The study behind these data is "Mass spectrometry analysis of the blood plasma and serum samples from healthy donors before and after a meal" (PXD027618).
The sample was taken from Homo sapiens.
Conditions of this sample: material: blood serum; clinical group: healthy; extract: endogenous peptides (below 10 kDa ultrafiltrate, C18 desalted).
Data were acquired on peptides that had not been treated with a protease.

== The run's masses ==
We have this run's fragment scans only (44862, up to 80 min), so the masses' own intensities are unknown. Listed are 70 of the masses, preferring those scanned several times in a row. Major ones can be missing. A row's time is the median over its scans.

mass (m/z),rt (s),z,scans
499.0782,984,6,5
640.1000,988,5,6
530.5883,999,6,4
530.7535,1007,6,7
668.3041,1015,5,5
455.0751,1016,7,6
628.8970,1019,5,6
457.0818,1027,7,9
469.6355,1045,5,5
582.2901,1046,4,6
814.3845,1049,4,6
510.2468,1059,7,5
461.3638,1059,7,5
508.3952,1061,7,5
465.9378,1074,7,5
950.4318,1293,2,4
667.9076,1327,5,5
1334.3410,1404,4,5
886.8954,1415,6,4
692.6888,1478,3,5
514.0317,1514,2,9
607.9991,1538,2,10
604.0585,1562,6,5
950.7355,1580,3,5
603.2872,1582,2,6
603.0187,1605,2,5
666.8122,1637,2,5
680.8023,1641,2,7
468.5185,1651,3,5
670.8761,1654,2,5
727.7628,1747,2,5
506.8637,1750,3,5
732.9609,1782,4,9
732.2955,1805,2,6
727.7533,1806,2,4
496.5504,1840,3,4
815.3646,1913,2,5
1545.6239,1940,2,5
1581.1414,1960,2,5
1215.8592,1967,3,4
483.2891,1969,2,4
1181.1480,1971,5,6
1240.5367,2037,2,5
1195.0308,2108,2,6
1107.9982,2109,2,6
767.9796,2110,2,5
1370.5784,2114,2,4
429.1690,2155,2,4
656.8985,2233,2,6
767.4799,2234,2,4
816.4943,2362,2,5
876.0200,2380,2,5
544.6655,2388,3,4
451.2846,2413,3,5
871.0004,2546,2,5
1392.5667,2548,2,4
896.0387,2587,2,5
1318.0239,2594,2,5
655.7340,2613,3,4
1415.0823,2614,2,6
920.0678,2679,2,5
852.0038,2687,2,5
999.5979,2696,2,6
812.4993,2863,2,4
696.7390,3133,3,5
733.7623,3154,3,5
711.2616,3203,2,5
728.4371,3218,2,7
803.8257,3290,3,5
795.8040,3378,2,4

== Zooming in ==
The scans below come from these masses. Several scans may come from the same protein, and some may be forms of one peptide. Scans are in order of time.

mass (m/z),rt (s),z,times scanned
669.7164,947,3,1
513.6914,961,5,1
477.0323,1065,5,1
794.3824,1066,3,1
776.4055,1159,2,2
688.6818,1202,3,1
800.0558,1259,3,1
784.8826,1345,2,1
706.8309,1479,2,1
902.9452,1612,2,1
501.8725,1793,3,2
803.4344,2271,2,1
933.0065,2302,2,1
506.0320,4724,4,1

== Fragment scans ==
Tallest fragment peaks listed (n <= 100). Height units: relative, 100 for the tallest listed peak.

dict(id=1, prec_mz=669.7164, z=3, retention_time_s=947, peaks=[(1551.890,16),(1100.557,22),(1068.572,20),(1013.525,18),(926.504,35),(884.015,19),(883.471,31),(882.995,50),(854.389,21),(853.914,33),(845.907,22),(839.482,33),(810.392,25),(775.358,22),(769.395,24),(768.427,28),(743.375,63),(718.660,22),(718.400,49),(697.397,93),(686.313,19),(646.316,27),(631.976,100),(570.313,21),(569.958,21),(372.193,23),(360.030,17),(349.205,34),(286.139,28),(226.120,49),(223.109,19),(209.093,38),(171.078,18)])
Proposed sequence: NKPKKPLTSSSAAPQRPIS 0.90
Peak assignments: 226.12 (b2-NH3) | 349.21 (y6 2+) | 697.40 (y6) | 768.43 (y7) | 839.48 (y8) | 883.00 (y17 2+) | 926.50 (y9) | 1013.53 (y10) | 1100.56 (y11)

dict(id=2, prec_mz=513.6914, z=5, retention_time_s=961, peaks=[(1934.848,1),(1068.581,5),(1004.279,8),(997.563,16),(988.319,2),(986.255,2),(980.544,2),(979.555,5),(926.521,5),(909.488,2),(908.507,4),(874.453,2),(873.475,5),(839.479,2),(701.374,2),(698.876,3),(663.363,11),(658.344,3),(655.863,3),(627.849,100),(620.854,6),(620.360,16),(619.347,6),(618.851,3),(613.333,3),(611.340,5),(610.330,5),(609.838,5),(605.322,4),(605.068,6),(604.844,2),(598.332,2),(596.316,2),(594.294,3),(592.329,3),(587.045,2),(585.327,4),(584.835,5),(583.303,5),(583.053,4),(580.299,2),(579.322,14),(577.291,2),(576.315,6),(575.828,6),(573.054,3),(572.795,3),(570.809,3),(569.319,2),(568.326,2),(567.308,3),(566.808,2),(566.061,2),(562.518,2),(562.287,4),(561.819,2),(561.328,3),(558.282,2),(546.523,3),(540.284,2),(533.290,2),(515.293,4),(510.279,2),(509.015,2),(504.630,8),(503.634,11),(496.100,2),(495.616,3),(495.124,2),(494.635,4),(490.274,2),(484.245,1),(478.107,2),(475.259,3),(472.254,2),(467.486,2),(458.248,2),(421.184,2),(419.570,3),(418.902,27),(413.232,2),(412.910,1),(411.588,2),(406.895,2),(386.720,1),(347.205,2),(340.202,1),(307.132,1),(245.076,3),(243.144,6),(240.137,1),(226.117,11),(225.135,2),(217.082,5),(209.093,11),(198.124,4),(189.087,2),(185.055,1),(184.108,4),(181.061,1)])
Proposed sequence: NKPKKPLTSSSAAPQRPISTQRTA 0.90
Peak assignments: 189.09 (int TS) | 225.14 (b2-H2O) | 226.12 (b2-NH3) | 243.14 (b2) | 340.20 (b3) | 347.21 (y3) | 418.90 (y11 3+) | 475.26 (y4) | 510.28 (prec-NH3 5+) | 515.29 (y9 2+) | 570.81 (y10-NH3 2+) | 575.83 (b11-H2O 2+) | 576.32 (y5) | 579.32 (y10 2+) | 584.84 (b11 2+) | 611.34 (b12-H2O 2+) | 618.85 (y11-H2O 2+) | 619.35 (y11-NH3 2+) | 620.36 (b12 2+) | 627.85 (y11 2+) | 655.86 (b13 2+) | 663.36 (y12 2+) | 698.88 (y13 2+) | 873.48 (y8)

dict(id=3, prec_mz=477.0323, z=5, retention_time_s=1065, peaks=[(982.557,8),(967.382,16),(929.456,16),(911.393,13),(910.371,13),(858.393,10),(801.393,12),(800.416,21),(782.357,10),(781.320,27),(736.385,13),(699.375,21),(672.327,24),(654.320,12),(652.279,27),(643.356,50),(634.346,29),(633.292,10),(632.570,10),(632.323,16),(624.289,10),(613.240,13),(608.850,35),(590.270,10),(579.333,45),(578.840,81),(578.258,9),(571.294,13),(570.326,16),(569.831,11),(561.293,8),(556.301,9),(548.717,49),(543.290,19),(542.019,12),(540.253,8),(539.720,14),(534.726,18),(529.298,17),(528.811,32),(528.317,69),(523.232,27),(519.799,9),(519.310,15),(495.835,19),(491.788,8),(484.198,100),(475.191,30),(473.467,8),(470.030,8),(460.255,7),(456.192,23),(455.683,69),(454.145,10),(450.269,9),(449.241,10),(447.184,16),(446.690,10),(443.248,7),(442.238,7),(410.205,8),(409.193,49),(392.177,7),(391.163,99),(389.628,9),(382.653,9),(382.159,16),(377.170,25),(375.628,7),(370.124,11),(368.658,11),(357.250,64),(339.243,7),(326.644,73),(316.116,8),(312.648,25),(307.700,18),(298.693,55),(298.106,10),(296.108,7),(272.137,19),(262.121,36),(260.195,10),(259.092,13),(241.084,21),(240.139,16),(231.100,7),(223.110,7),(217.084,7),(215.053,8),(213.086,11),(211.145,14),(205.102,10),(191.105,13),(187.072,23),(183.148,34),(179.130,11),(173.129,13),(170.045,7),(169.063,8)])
Proposed sequence: RDHNEEEGEETGLRDEKPIK 0.99
Peak assignments: 179.13 (y3 2+) | 183.15 (int PI-CO) | 187.07 (int EG) | 205.10 (b3 2+) | 211.15 (int PI) | 213.09 (int ET-H2O) | 231.10 (int ET) | 241.08 (int EE-H2O) | 259.09 (int EE) | 260.20 (y2) | 262.12 (b4 2+) | 272.14 (b2) | 298.69 (y5-H2O 2+) | 307.70 (y5 2+) | 316.12 (int EEG) | 326.64 (b5 2+) | 357.25 (y3) | 382.16 (b6-H2O 2+) | 382.65 (b6-NH3 2+) | 391.16 (b6 2+) | 409.19 (b3) | 442.24 (int GLRD) | 455.68 (b7 2+) | 475.19 (b8-H2O 2+) | 484.20 (b8 2+) | 519.31 (y9-H2O 2+) | 519.80 (y9-NH3 2+) | 523.23 (b4) | 528.32 (y9 2+) | 539.72 (b9-H2O 2+) | 548.72 (b9 2+) | 569.83 (y10-H2O 2+) | 570.33 (y10-NH3 2+) | 578.84 (y10 2+) | 613.24 (b10 2+) | 634.35 (y11-H2O 2+) | 643.36 (y11 2+) | 652.28 (b5) | 699.38 (y12-NH3 2+) | 736.39 (y13 2+) | 781.32 (b6) | 910.37 (b7) | 967.38 (b8)

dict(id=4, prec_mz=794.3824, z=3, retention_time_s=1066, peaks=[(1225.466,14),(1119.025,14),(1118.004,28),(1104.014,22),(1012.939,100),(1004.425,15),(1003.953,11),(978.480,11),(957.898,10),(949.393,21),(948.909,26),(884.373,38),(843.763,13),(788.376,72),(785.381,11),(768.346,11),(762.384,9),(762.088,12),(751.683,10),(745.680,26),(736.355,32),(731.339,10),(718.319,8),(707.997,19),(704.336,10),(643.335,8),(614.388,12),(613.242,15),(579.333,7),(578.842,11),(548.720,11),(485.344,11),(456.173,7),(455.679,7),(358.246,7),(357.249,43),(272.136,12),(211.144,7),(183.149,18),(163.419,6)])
The same neutral mass as scan 3, in a different charge state and at about the same time. Recurring here: that scan's b2, b7 2+, b9 2+, b10 2+, y3 and y10 2+.
Proposed sequence: RDHNEEEGEETGLRDEKPIK 0.90
Peak assignments: 183.15 (int PI-CO) | 211.14 (int PI) | 272.14 (b2) | 357.25 (y3) | 455.68 (b7 2+) | 485.34 (y4) | 548.72 (b9 2+) | 578.84 (y10 2+) | 613.24 (b10 2+) | 614.39 (y5) | 788.38 (prec-H2O 3+) | 884.37 (b15 2+) | 948.91 (b16 2+) | 949.39 (b8-H2O) | 978.48 (y17-NH3 2+) | 1003.95 (b17-H2O 2+) | 1004.43 (b17-NH3 2+) | 1012.94 (b17 2+) | 1104.01 (y19-H2O 2+) | 1118.00 (b19 2+) | 1225.47 (b10)

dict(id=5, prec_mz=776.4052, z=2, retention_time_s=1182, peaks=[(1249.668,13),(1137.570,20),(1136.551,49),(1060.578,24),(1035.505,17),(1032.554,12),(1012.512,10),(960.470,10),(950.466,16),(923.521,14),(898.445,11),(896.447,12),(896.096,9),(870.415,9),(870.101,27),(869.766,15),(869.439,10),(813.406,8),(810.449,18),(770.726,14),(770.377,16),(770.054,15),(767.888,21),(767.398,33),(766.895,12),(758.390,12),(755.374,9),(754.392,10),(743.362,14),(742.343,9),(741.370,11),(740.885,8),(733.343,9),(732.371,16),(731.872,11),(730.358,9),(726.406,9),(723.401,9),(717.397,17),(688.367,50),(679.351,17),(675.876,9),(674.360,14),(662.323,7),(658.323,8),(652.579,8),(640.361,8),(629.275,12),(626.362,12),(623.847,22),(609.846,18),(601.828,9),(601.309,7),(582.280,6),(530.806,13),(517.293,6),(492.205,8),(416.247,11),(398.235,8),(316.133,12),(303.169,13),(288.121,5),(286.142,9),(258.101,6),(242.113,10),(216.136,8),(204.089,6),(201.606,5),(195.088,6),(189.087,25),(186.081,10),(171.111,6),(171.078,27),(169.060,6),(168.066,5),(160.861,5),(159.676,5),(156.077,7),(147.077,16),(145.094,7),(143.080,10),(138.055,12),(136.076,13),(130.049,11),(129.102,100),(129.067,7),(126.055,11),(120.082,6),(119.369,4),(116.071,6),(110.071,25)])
Proposed sequence: SSKITHRIHWESA 0.99
Peak assignments: 110.07 (Imm-H) | 147.08 (a2) | 286.14 (b3-NH3) | 288.12 (y3-H2O) | 303.17 (b3) | 398.24 (b4-H2O) | 416.25 (b4) | 492.21 (y4) | 517.29 (b5) | 530.81 (b9 2+) | 623.85 (b10 2+) | 629.28 (y5) | 679.35 (b11-H2O 2+) | 688.37 (b11 2+) | 731.87 (b12 2+) | 732.37 (b12 2+ iso1) | 742.34 (y6) | 767.40 (prec-H2O 2+) | 767.89 (prec-NH3 2+) | 810.45 (b7) | 898.45 (y7) | 923.52 (b8) | 1035.51 (y8) | 1060.58 (b9) | 1136.55 (y9) | 1249.67 (y10)

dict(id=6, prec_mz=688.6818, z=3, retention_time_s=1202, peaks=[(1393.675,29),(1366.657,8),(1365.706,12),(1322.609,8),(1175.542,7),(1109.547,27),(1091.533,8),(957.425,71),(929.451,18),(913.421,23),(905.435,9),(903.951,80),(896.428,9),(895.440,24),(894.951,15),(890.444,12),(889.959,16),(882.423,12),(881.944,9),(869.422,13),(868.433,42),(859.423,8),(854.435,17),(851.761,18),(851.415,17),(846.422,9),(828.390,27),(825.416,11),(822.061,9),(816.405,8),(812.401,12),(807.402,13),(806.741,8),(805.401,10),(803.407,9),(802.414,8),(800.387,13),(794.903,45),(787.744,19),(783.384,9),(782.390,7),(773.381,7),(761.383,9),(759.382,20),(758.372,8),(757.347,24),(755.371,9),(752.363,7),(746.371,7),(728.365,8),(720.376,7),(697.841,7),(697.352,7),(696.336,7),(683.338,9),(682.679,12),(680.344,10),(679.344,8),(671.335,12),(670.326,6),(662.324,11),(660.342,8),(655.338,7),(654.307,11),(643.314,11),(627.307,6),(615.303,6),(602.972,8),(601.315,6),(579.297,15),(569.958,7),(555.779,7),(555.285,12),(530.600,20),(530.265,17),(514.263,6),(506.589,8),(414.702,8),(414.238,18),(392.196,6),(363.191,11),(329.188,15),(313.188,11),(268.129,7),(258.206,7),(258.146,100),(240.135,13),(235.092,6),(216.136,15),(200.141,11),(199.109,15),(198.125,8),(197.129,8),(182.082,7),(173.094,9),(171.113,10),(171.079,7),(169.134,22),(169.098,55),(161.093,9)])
Proposed sequence: TPSKPASADGHRGPSAAFAPAA 0.99
Peak assignments: 161.09 (y2) | 171.11 (a2) | 199.11 (b2) | 240.14 (y3-H2O) | 258.15 (y3) | 268.13 (b3-H2O) | 313.19 (int PSK) | 329.19 (y4) | 414.24 (b4) | 654.31 (y14-NH3 2+) | 671.34 (b14-H2O 2+) | 680.34 (b14 2+) | 682.68 (prec-H2O 3+) | 759.38 (b16 2+) | 794.90 (b17 2+) | 802.41 (y9) | 859.42 (y10) | 868.43 (b18 2+) | 889.96 (y19 2+) | 894.95 (b19-H2O 2+) | 895.44 (b19-NH3 2+) | 903.95 (b19 2+)
Likely co-fragmented peptide: LREDENAEPVGTTYQKTD (3+), giving 235.09 (y2) | 363.19 (y3) | 514.26 (b4) | 757.35 (b6) | 828.39 (b7) | 1109.55 (y10)

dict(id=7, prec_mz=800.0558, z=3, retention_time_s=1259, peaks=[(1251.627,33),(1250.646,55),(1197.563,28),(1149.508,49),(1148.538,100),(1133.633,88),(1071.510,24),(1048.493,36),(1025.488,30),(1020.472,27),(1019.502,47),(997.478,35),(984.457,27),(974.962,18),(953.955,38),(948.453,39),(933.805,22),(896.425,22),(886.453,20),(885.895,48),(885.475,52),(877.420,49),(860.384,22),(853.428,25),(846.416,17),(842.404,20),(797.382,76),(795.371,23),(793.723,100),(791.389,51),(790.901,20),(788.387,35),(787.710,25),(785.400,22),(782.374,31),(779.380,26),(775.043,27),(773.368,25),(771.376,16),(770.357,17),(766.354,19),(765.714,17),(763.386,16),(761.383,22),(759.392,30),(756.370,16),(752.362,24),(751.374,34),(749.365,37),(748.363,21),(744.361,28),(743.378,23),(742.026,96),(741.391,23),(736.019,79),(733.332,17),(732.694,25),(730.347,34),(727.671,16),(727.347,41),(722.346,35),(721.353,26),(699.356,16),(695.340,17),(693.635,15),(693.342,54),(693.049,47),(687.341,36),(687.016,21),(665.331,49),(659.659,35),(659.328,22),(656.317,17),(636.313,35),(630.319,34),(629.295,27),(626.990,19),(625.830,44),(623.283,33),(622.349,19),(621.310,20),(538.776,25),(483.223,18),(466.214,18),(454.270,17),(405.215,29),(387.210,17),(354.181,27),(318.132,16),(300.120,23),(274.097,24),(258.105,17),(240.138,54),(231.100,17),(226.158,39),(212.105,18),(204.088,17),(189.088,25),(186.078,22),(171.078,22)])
Proposed sequence: KEFTNQEAAEPKEVPAHSTEVG 0.99
Peak assignments: 240.14 (b2-H2O) | 300.12 (int STE-H2O) | 318.13 (int STE) | 387.21 (b3-H2O) | 405.22 (b3) | 454.27 (int PKEV) | 466.21 (b8-NH3 2+) | 623.28 (b11 2+) | 625.83 (y12 2+) | 629.30 (y6) | 687.34 (b12 2+) | 730.35 (b6-H2O) | 748.36 (b6) | 752.36 (y15-H2O 2+) | 761.38 (y15 2+) | 779.38 (y8-H2O) | 797.38 (y8) | 860.38 (b7-NH3) | 877.42 (b7) | 948.45 (b8) | 953.96 (b17 2+) | 997.48 (b18 2+) | 1025.49 (y10) | 1148.54 (b10) | 1250.65 (y12)

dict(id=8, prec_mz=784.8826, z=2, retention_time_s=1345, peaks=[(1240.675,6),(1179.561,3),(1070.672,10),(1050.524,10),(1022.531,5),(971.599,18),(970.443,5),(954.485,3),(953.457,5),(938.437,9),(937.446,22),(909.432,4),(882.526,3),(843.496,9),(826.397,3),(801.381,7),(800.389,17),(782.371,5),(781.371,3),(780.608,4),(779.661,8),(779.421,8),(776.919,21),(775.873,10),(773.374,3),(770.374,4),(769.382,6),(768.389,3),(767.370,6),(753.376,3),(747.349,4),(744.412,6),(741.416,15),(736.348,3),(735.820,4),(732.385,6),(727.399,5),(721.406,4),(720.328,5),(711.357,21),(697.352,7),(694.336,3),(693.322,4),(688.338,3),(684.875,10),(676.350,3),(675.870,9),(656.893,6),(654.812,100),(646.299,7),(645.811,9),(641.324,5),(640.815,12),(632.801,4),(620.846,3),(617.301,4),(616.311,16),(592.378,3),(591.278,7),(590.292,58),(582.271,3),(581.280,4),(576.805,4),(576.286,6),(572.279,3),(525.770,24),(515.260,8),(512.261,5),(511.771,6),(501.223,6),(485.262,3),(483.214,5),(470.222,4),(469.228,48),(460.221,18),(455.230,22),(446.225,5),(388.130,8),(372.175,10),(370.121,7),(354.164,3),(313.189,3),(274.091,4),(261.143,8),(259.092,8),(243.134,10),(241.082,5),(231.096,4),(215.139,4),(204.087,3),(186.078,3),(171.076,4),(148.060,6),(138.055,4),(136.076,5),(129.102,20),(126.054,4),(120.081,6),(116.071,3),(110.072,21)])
Proposed sequence: RTQETPSHLEELE 0.99
Peak assignments: 110.07 (Imm-H) | 148.06 (y1) | 231.10 (int ET) | 241.08 (int EE-H2O) | 243.13 (y2-H2O) | 259.09 (int EE) | 261.14 (y2) | 372.18 (y3-H2O) | 460.22 (b8-H2O 2+) | 469.23 (b8 2+) | 485.26 (int LEEL) | 501.22 (y4-H2O) | 515.26 (b4) | 525.77 (b9 2+) | 581.28 (b10-H2O 2+) | 590.29 (b10 2+) | 616.31 (b5) | 645.81 (b11-H2O 2+) | 646.30 (b11-NH3 2+) | 654.81 (b11 2+) | 693.32 (int PSHLEE) | 711.36 (b12 2+) | 769.38 (y6) | 775.87 (prec-H2O 2+) | 782.37 (b7-H2O) | 800.39 (b7) | 937.45 (b8) | 953.46 (y8) | 1022.53 (a9) | 1050.52 (b9) | 1179.56 (b10)

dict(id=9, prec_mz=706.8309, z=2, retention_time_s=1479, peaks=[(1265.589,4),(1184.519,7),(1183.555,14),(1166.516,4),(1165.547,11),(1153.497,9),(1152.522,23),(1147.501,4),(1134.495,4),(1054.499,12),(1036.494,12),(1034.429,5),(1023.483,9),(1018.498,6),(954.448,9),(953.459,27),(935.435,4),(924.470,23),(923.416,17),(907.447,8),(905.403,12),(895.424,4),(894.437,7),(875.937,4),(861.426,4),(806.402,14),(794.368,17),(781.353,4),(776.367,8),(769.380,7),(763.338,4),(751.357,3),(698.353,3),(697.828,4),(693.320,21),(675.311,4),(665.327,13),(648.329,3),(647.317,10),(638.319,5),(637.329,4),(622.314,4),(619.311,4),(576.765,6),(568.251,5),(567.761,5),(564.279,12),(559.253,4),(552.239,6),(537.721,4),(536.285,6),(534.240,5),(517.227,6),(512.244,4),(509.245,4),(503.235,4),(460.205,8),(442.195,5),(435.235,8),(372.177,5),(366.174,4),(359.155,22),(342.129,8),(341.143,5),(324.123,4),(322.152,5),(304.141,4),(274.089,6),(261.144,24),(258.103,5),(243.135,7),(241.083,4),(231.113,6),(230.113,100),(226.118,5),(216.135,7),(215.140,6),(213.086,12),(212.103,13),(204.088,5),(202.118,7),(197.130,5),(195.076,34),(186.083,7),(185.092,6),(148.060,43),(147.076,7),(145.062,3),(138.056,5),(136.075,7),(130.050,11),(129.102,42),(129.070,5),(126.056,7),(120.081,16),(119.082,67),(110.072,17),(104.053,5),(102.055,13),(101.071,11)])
Relative to scan 8, the neutral mass is about 156.10 Da lighter. Shared peaks include that scan's y1, y2, y6 and y8. Shifted by that mass, divided by the ion's charge: that scan's b4 to 359.16 (b3 here), b5 to 460.21 (b4 here), b8 to 781.35 (b7 here), b9 to 894.44 (b8 here), b10 2+ to 512.24 (b9 2+ here).
Proposed sequence: TQETPSHLEELE 0.99
Peak assignments: 101.07 (Imm-Q) | 102.06 (Imm-E) | 110.07 (Imm-H) | 130.05 (y1-H2O) | 148.06 (y1) | 185.09 (int PS) | 202.12 (a2) | 212.10 (b2-H2O) | 213.09 (b2-NH3) | 230.11 (b2) | 243.14 (y2-H2O) | 261.14 (y2) | 304.14 (int PSH-H2O) | 322.15 (int PSH) | 341.14 (b3-H2O) | 342.13 (b3-NH3) | 359.16 (b3) | 372.18 (y3-H2O) | 435.24 (int PSHL) | 442.20 (b4-H2O) | 460.21 (b4) | 503.24 (b9-H2O 2+) | 512.24 (b9 2+) | 564.28 (int PSHLE) | 567.76 (b10-H2O 2+) | 568.25 (b10-NH3 2+) | 576.77 (b10 2+) | 693.32 (int PSHLEE) | 697.83 (prec-H2O 2+) | 751.36 (y6-H2O) | 763.34 (b7-H2O) | 769.38 (y6) | 781.35 (b7) | 894.44 (b8) | 935.44 (y8-H2O) | 953.46 (y8) | 1023.48 (b9) | 1036.49 (y9-H2O) | 1054.50 (y9) | 1134.50 (b10-H2O) | 1152.52 (b10) | 1165.55 (y10-H2O) | 1183.56 (y10) | 1265.59 (b11)

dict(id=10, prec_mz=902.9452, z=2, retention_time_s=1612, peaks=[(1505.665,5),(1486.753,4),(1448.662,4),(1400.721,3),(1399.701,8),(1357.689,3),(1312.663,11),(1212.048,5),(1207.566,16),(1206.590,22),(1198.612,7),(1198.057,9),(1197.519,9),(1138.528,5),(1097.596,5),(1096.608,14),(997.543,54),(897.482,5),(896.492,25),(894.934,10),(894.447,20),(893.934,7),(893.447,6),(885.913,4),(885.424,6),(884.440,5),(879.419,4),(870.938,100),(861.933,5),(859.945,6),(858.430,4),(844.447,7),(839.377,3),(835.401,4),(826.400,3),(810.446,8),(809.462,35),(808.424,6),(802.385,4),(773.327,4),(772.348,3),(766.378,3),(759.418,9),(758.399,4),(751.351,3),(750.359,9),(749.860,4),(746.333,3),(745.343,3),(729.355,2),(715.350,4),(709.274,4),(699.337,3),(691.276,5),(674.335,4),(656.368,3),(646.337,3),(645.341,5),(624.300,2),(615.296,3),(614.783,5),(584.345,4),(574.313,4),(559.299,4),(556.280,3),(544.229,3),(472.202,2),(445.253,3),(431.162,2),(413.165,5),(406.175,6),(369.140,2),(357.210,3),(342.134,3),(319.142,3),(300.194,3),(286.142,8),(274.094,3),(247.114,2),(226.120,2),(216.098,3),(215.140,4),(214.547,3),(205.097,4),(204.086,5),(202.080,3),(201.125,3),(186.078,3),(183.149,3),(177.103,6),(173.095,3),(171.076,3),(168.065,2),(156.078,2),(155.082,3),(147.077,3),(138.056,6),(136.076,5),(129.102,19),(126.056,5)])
Proposed sequence: GFNSSDTVTSPQRAGPLA 0.99
Peak assignments: 177.10 (a2) | 205.10 (b2) | 226.12 (int AGP) | 300.19 (y3) | 319.14 (b3) | 357.21 (y4) | 406.18 (b4) | 584.35 (y6) | 691.28 (b7-H2O) | 709.27 (b7) | 809.46 (y8) | 858.43 (b17 2+) | 893.93 (prec-H2O 2+) | 894.45 (prec-NH3 2+) | 896.49 (y9) | 997.54 (y10) | 1096.61 (y11) | 1312.66 (y13) | 1399.70 (y14) | 1448.66 (b14) | 1486.75 (y15)

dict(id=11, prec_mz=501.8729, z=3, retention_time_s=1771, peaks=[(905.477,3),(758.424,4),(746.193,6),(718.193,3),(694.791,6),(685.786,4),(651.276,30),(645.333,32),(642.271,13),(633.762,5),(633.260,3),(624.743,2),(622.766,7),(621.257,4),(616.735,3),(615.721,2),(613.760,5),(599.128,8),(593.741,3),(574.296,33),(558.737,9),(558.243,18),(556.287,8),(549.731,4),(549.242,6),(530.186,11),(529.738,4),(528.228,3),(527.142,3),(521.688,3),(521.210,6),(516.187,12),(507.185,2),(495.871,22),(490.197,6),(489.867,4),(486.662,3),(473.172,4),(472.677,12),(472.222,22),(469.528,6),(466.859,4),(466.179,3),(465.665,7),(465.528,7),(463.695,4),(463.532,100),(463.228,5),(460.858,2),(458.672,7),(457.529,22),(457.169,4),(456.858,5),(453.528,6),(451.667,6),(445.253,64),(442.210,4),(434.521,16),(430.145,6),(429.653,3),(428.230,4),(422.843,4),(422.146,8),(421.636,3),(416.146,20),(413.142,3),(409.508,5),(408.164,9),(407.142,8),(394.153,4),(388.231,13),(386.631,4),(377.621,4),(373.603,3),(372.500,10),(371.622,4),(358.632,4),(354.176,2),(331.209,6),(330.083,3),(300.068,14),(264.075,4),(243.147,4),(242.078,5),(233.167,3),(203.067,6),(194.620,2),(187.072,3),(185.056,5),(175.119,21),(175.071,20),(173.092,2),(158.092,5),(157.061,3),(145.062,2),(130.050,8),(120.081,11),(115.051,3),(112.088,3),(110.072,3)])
Proposed sequence: unassigned

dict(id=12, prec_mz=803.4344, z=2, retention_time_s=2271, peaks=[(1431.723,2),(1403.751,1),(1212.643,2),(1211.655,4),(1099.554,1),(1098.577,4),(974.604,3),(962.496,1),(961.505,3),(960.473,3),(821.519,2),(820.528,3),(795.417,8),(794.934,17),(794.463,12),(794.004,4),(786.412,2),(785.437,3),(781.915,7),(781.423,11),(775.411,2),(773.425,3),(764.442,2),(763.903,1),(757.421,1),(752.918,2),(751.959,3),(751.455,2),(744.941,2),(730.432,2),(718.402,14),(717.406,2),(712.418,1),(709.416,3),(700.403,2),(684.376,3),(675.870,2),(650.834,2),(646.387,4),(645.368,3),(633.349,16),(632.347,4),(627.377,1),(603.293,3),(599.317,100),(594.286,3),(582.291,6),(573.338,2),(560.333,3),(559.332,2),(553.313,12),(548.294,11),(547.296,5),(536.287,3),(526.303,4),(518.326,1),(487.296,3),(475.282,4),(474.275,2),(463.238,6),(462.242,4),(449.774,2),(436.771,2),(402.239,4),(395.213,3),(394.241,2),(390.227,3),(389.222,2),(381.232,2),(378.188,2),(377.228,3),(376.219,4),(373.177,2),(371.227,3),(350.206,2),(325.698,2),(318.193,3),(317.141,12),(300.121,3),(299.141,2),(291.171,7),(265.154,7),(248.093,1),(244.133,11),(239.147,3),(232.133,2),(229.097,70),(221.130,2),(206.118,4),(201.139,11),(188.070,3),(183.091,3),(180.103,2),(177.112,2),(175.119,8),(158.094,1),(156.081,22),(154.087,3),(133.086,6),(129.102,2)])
Proposed sequence: THRIHWESASLLR 0.90
Peak assignments: 158.09 (y1-NH3) | 175.12 (y1) | 378.19 (b3-NH3) | 395.21 (b3) | 594.29 (b10-H2O 2+) | 603.29 (b10 2+) | 645.37 (b5) | 646.39 (y6) | 650.83 (b11-H2O 2+) | 675.87 (y11-NH3 2+) | 684.38 (y11 2+) | 752.92 (y12 2+) | 757.42 (y7-H2O) | 794.93 (prec-NH3 2+) | 960.47 (b7) | 961.51 (y8) | 1098.58 (y9) | 1211.66 (y10) | 1403.75 (a12) | 1431.72 (b12)

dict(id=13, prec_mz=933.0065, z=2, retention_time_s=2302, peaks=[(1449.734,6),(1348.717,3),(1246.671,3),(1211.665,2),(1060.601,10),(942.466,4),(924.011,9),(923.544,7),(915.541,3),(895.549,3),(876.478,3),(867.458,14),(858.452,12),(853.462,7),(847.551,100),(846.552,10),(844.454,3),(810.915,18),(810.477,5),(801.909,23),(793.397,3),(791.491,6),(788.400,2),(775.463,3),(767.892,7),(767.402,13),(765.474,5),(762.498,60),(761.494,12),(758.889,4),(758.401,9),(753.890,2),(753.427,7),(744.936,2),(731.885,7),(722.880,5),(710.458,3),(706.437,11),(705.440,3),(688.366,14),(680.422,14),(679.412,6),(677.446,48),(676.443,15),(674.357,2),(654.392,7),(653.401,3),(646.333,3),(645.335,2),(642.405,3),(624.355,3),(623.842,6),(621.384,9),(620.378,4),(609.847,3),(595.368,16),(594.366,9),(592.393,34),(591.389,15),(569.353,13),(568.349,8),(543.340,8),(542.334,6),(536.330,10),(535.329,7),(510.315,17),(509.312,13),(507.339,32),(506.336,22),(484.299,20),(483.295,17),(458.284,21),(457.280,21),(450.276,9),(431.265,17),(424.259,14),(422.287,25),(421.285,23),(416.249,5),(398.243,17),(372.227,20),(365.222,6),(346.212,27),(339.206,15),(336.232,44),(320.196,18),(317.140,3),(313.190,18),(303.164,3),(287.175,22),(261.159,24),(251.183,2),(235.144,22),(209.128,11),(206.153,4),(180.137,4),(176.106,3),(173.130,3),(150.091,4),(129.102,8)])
Relative to scan 5, the neutral mass is about 313.20 Da heavier. Shared peaks include scan 5's b3, b4, b9, b10 2+, b11 2+ and b12 2+. Shifted by that mass: scan 5's y5 to 942.47 (y8 here), y7 to 1211.67 (y10 here), y8 to 1348.72 (y11 here), y9 to 1449.73 (y12 here).
Proposed sequence: SSKITHRIHWESASLL 0.99
Peak assignments: 303.16 (b3) | 398.24 (b4-H2O) | 416.25 (b4) | 623.84 (b10 2+) | 688.37 (b11 2+) | 722.88 (b12-H2O 2+) | 731.89 (b12 2+) | 758.40 (b13-H2O 2+) | 758.89 (b13-NH3 2+) | 767.40 (b13 2+) | 801.91 (b14-H2O 2+) | 810.92 (b14 2+) | 858.45 (b15-H2O 2+) | 867.46 (b15 2+) | 895.55 (a8) | 923.54 (b8) | 924.01 (prec-H2O 2+) | 942.47 (y8) | 1060.60 (b9) | 1211.67 (y10) | 1246.67 (b10) | 1348.72 (y11) | 1449.73 (y12)

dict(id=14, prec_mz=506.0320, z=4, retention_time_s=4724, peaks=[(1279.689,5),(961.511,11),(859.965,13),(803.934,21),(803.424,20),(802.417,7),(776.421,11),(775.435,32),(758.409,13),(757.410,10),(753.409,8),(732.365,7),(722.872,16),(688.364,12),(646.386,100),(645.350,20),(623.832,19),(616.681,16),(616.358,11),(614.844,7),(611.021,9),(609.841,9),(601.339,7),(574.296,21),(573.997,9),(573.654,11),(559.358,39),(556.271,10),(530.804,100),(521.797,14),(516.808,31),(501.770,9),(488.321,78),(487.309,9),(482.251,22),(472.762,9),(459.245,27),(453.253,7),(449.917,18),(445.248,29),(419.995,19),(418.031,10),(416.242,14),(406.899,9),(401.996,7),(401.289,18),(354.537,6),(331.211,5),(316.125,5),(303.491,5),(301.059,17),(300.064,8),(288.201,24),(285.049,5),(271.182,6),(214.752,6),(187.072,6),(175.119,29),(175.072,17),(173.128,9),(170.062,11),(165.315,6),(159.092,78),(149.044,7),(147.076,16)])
Relative to scan 13, the neutral mass is about 156.10 Da heavier. Recurring here: scan 13's b4, b10 2+ and b11 2+.
Proposed sequence: SSKITHRIHWESASLLR 0.99
Peak assignments: 147.08 (a2) | 159.09 (Imm-W) | 175.07 (b2) | 175.12 (y1) | 271.18 (y2-NH3) | 288.20 (y2) | 401.29 (y3) | 416.24 (b4) | 459.25 (b11 3+) | 488.32 (y4) | 501.77 (prec-NH3 4+) | 521.80 (b9-H2O 2+) | 530.80 (b9 2+) | 559.36 (y5) | 573.65 (y14 3+) | 614.84 (b10-H2O 2+) | 616.36 (y15 3+) | 623.83 (b10 2+) | 645.35 (y16 3+) | 646.39 (y6) | 688.36 (b11 2+) | 722.87 (b12-H2O 2+) | 757.41 (y7-H2O) | 758.41 (y7-NH3) | 775.44 (y7) | 802.42 (b14-NH3 2+) | 803.42 (y13 2+) | 859.97 (y14 2+) | 961.51 (y8)

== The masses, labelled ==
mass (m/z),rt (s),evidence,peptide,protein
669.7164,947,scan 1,NKPKKPLTSSSAAPQRPIS,MAPRE1
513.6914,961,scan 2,NKPKKPLTSSSAAPQRPISTQRTA,MAPRE1
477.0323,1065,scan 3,RDHNEEEGEETGLRDEKPIK,LRRFIP1
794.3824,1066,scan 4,RDHNEEEGEETGLRDEKPIK,LRRFIP1
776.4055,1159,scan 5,SSKITHRIHWESA,C3
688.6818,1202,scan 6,TPSKPASADGHRGPSAAFAPAA,SRC
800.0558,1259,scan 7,KEFTNQEAAEPKEVPAHSTEVG,LRRFIP1
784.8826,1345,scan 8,RTQETPSHLEELE,TC2N
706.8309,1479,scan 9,TQETPSHLEELE,TC2N
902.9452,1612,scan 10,GFNSSDTVTSPQRAGPLA,SRC
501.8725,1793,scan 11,unlabelled,-
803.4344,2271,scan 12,THRIHWESASLLR,C3
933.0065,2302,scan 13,SSKITHRIHWESASLL,C3
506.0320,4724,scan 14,SSKITHRIHWESASLLR,C3

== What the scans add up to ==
- Scans 1 and 2: 2 peptides of Microtubule-associated protein RP/EB family member 1 (MAPRE1, Q15691). These scans cover residues 147-170 of its 268 residues.
- Scans 3, 4 and 7: 2 peptides of Leucine-rich repeat flightless-interacting protein 1 (LRRFIP1, Q32MZ4). These scans cover residues 474-515 of its 808 residues.
- Scans 5, 12, 13 and 14: 4 peptides of Complement C3 (C3, P01024). These scans cover residues 1304-1320 of its 1663 residues.
- Scans 6 and 10: 2 peptides of Proto-oncogene tyrosine-protein kinase Src (SRC, P12931). These scans cover residues 37-58 and 66-83 of its 536 residues.
- Scans 8 and 9: 2 peptides of Tandem C2 domains nuclear protein (TC2N, Q8N9U0). These scans cover residues 88-100 of its 490 residues.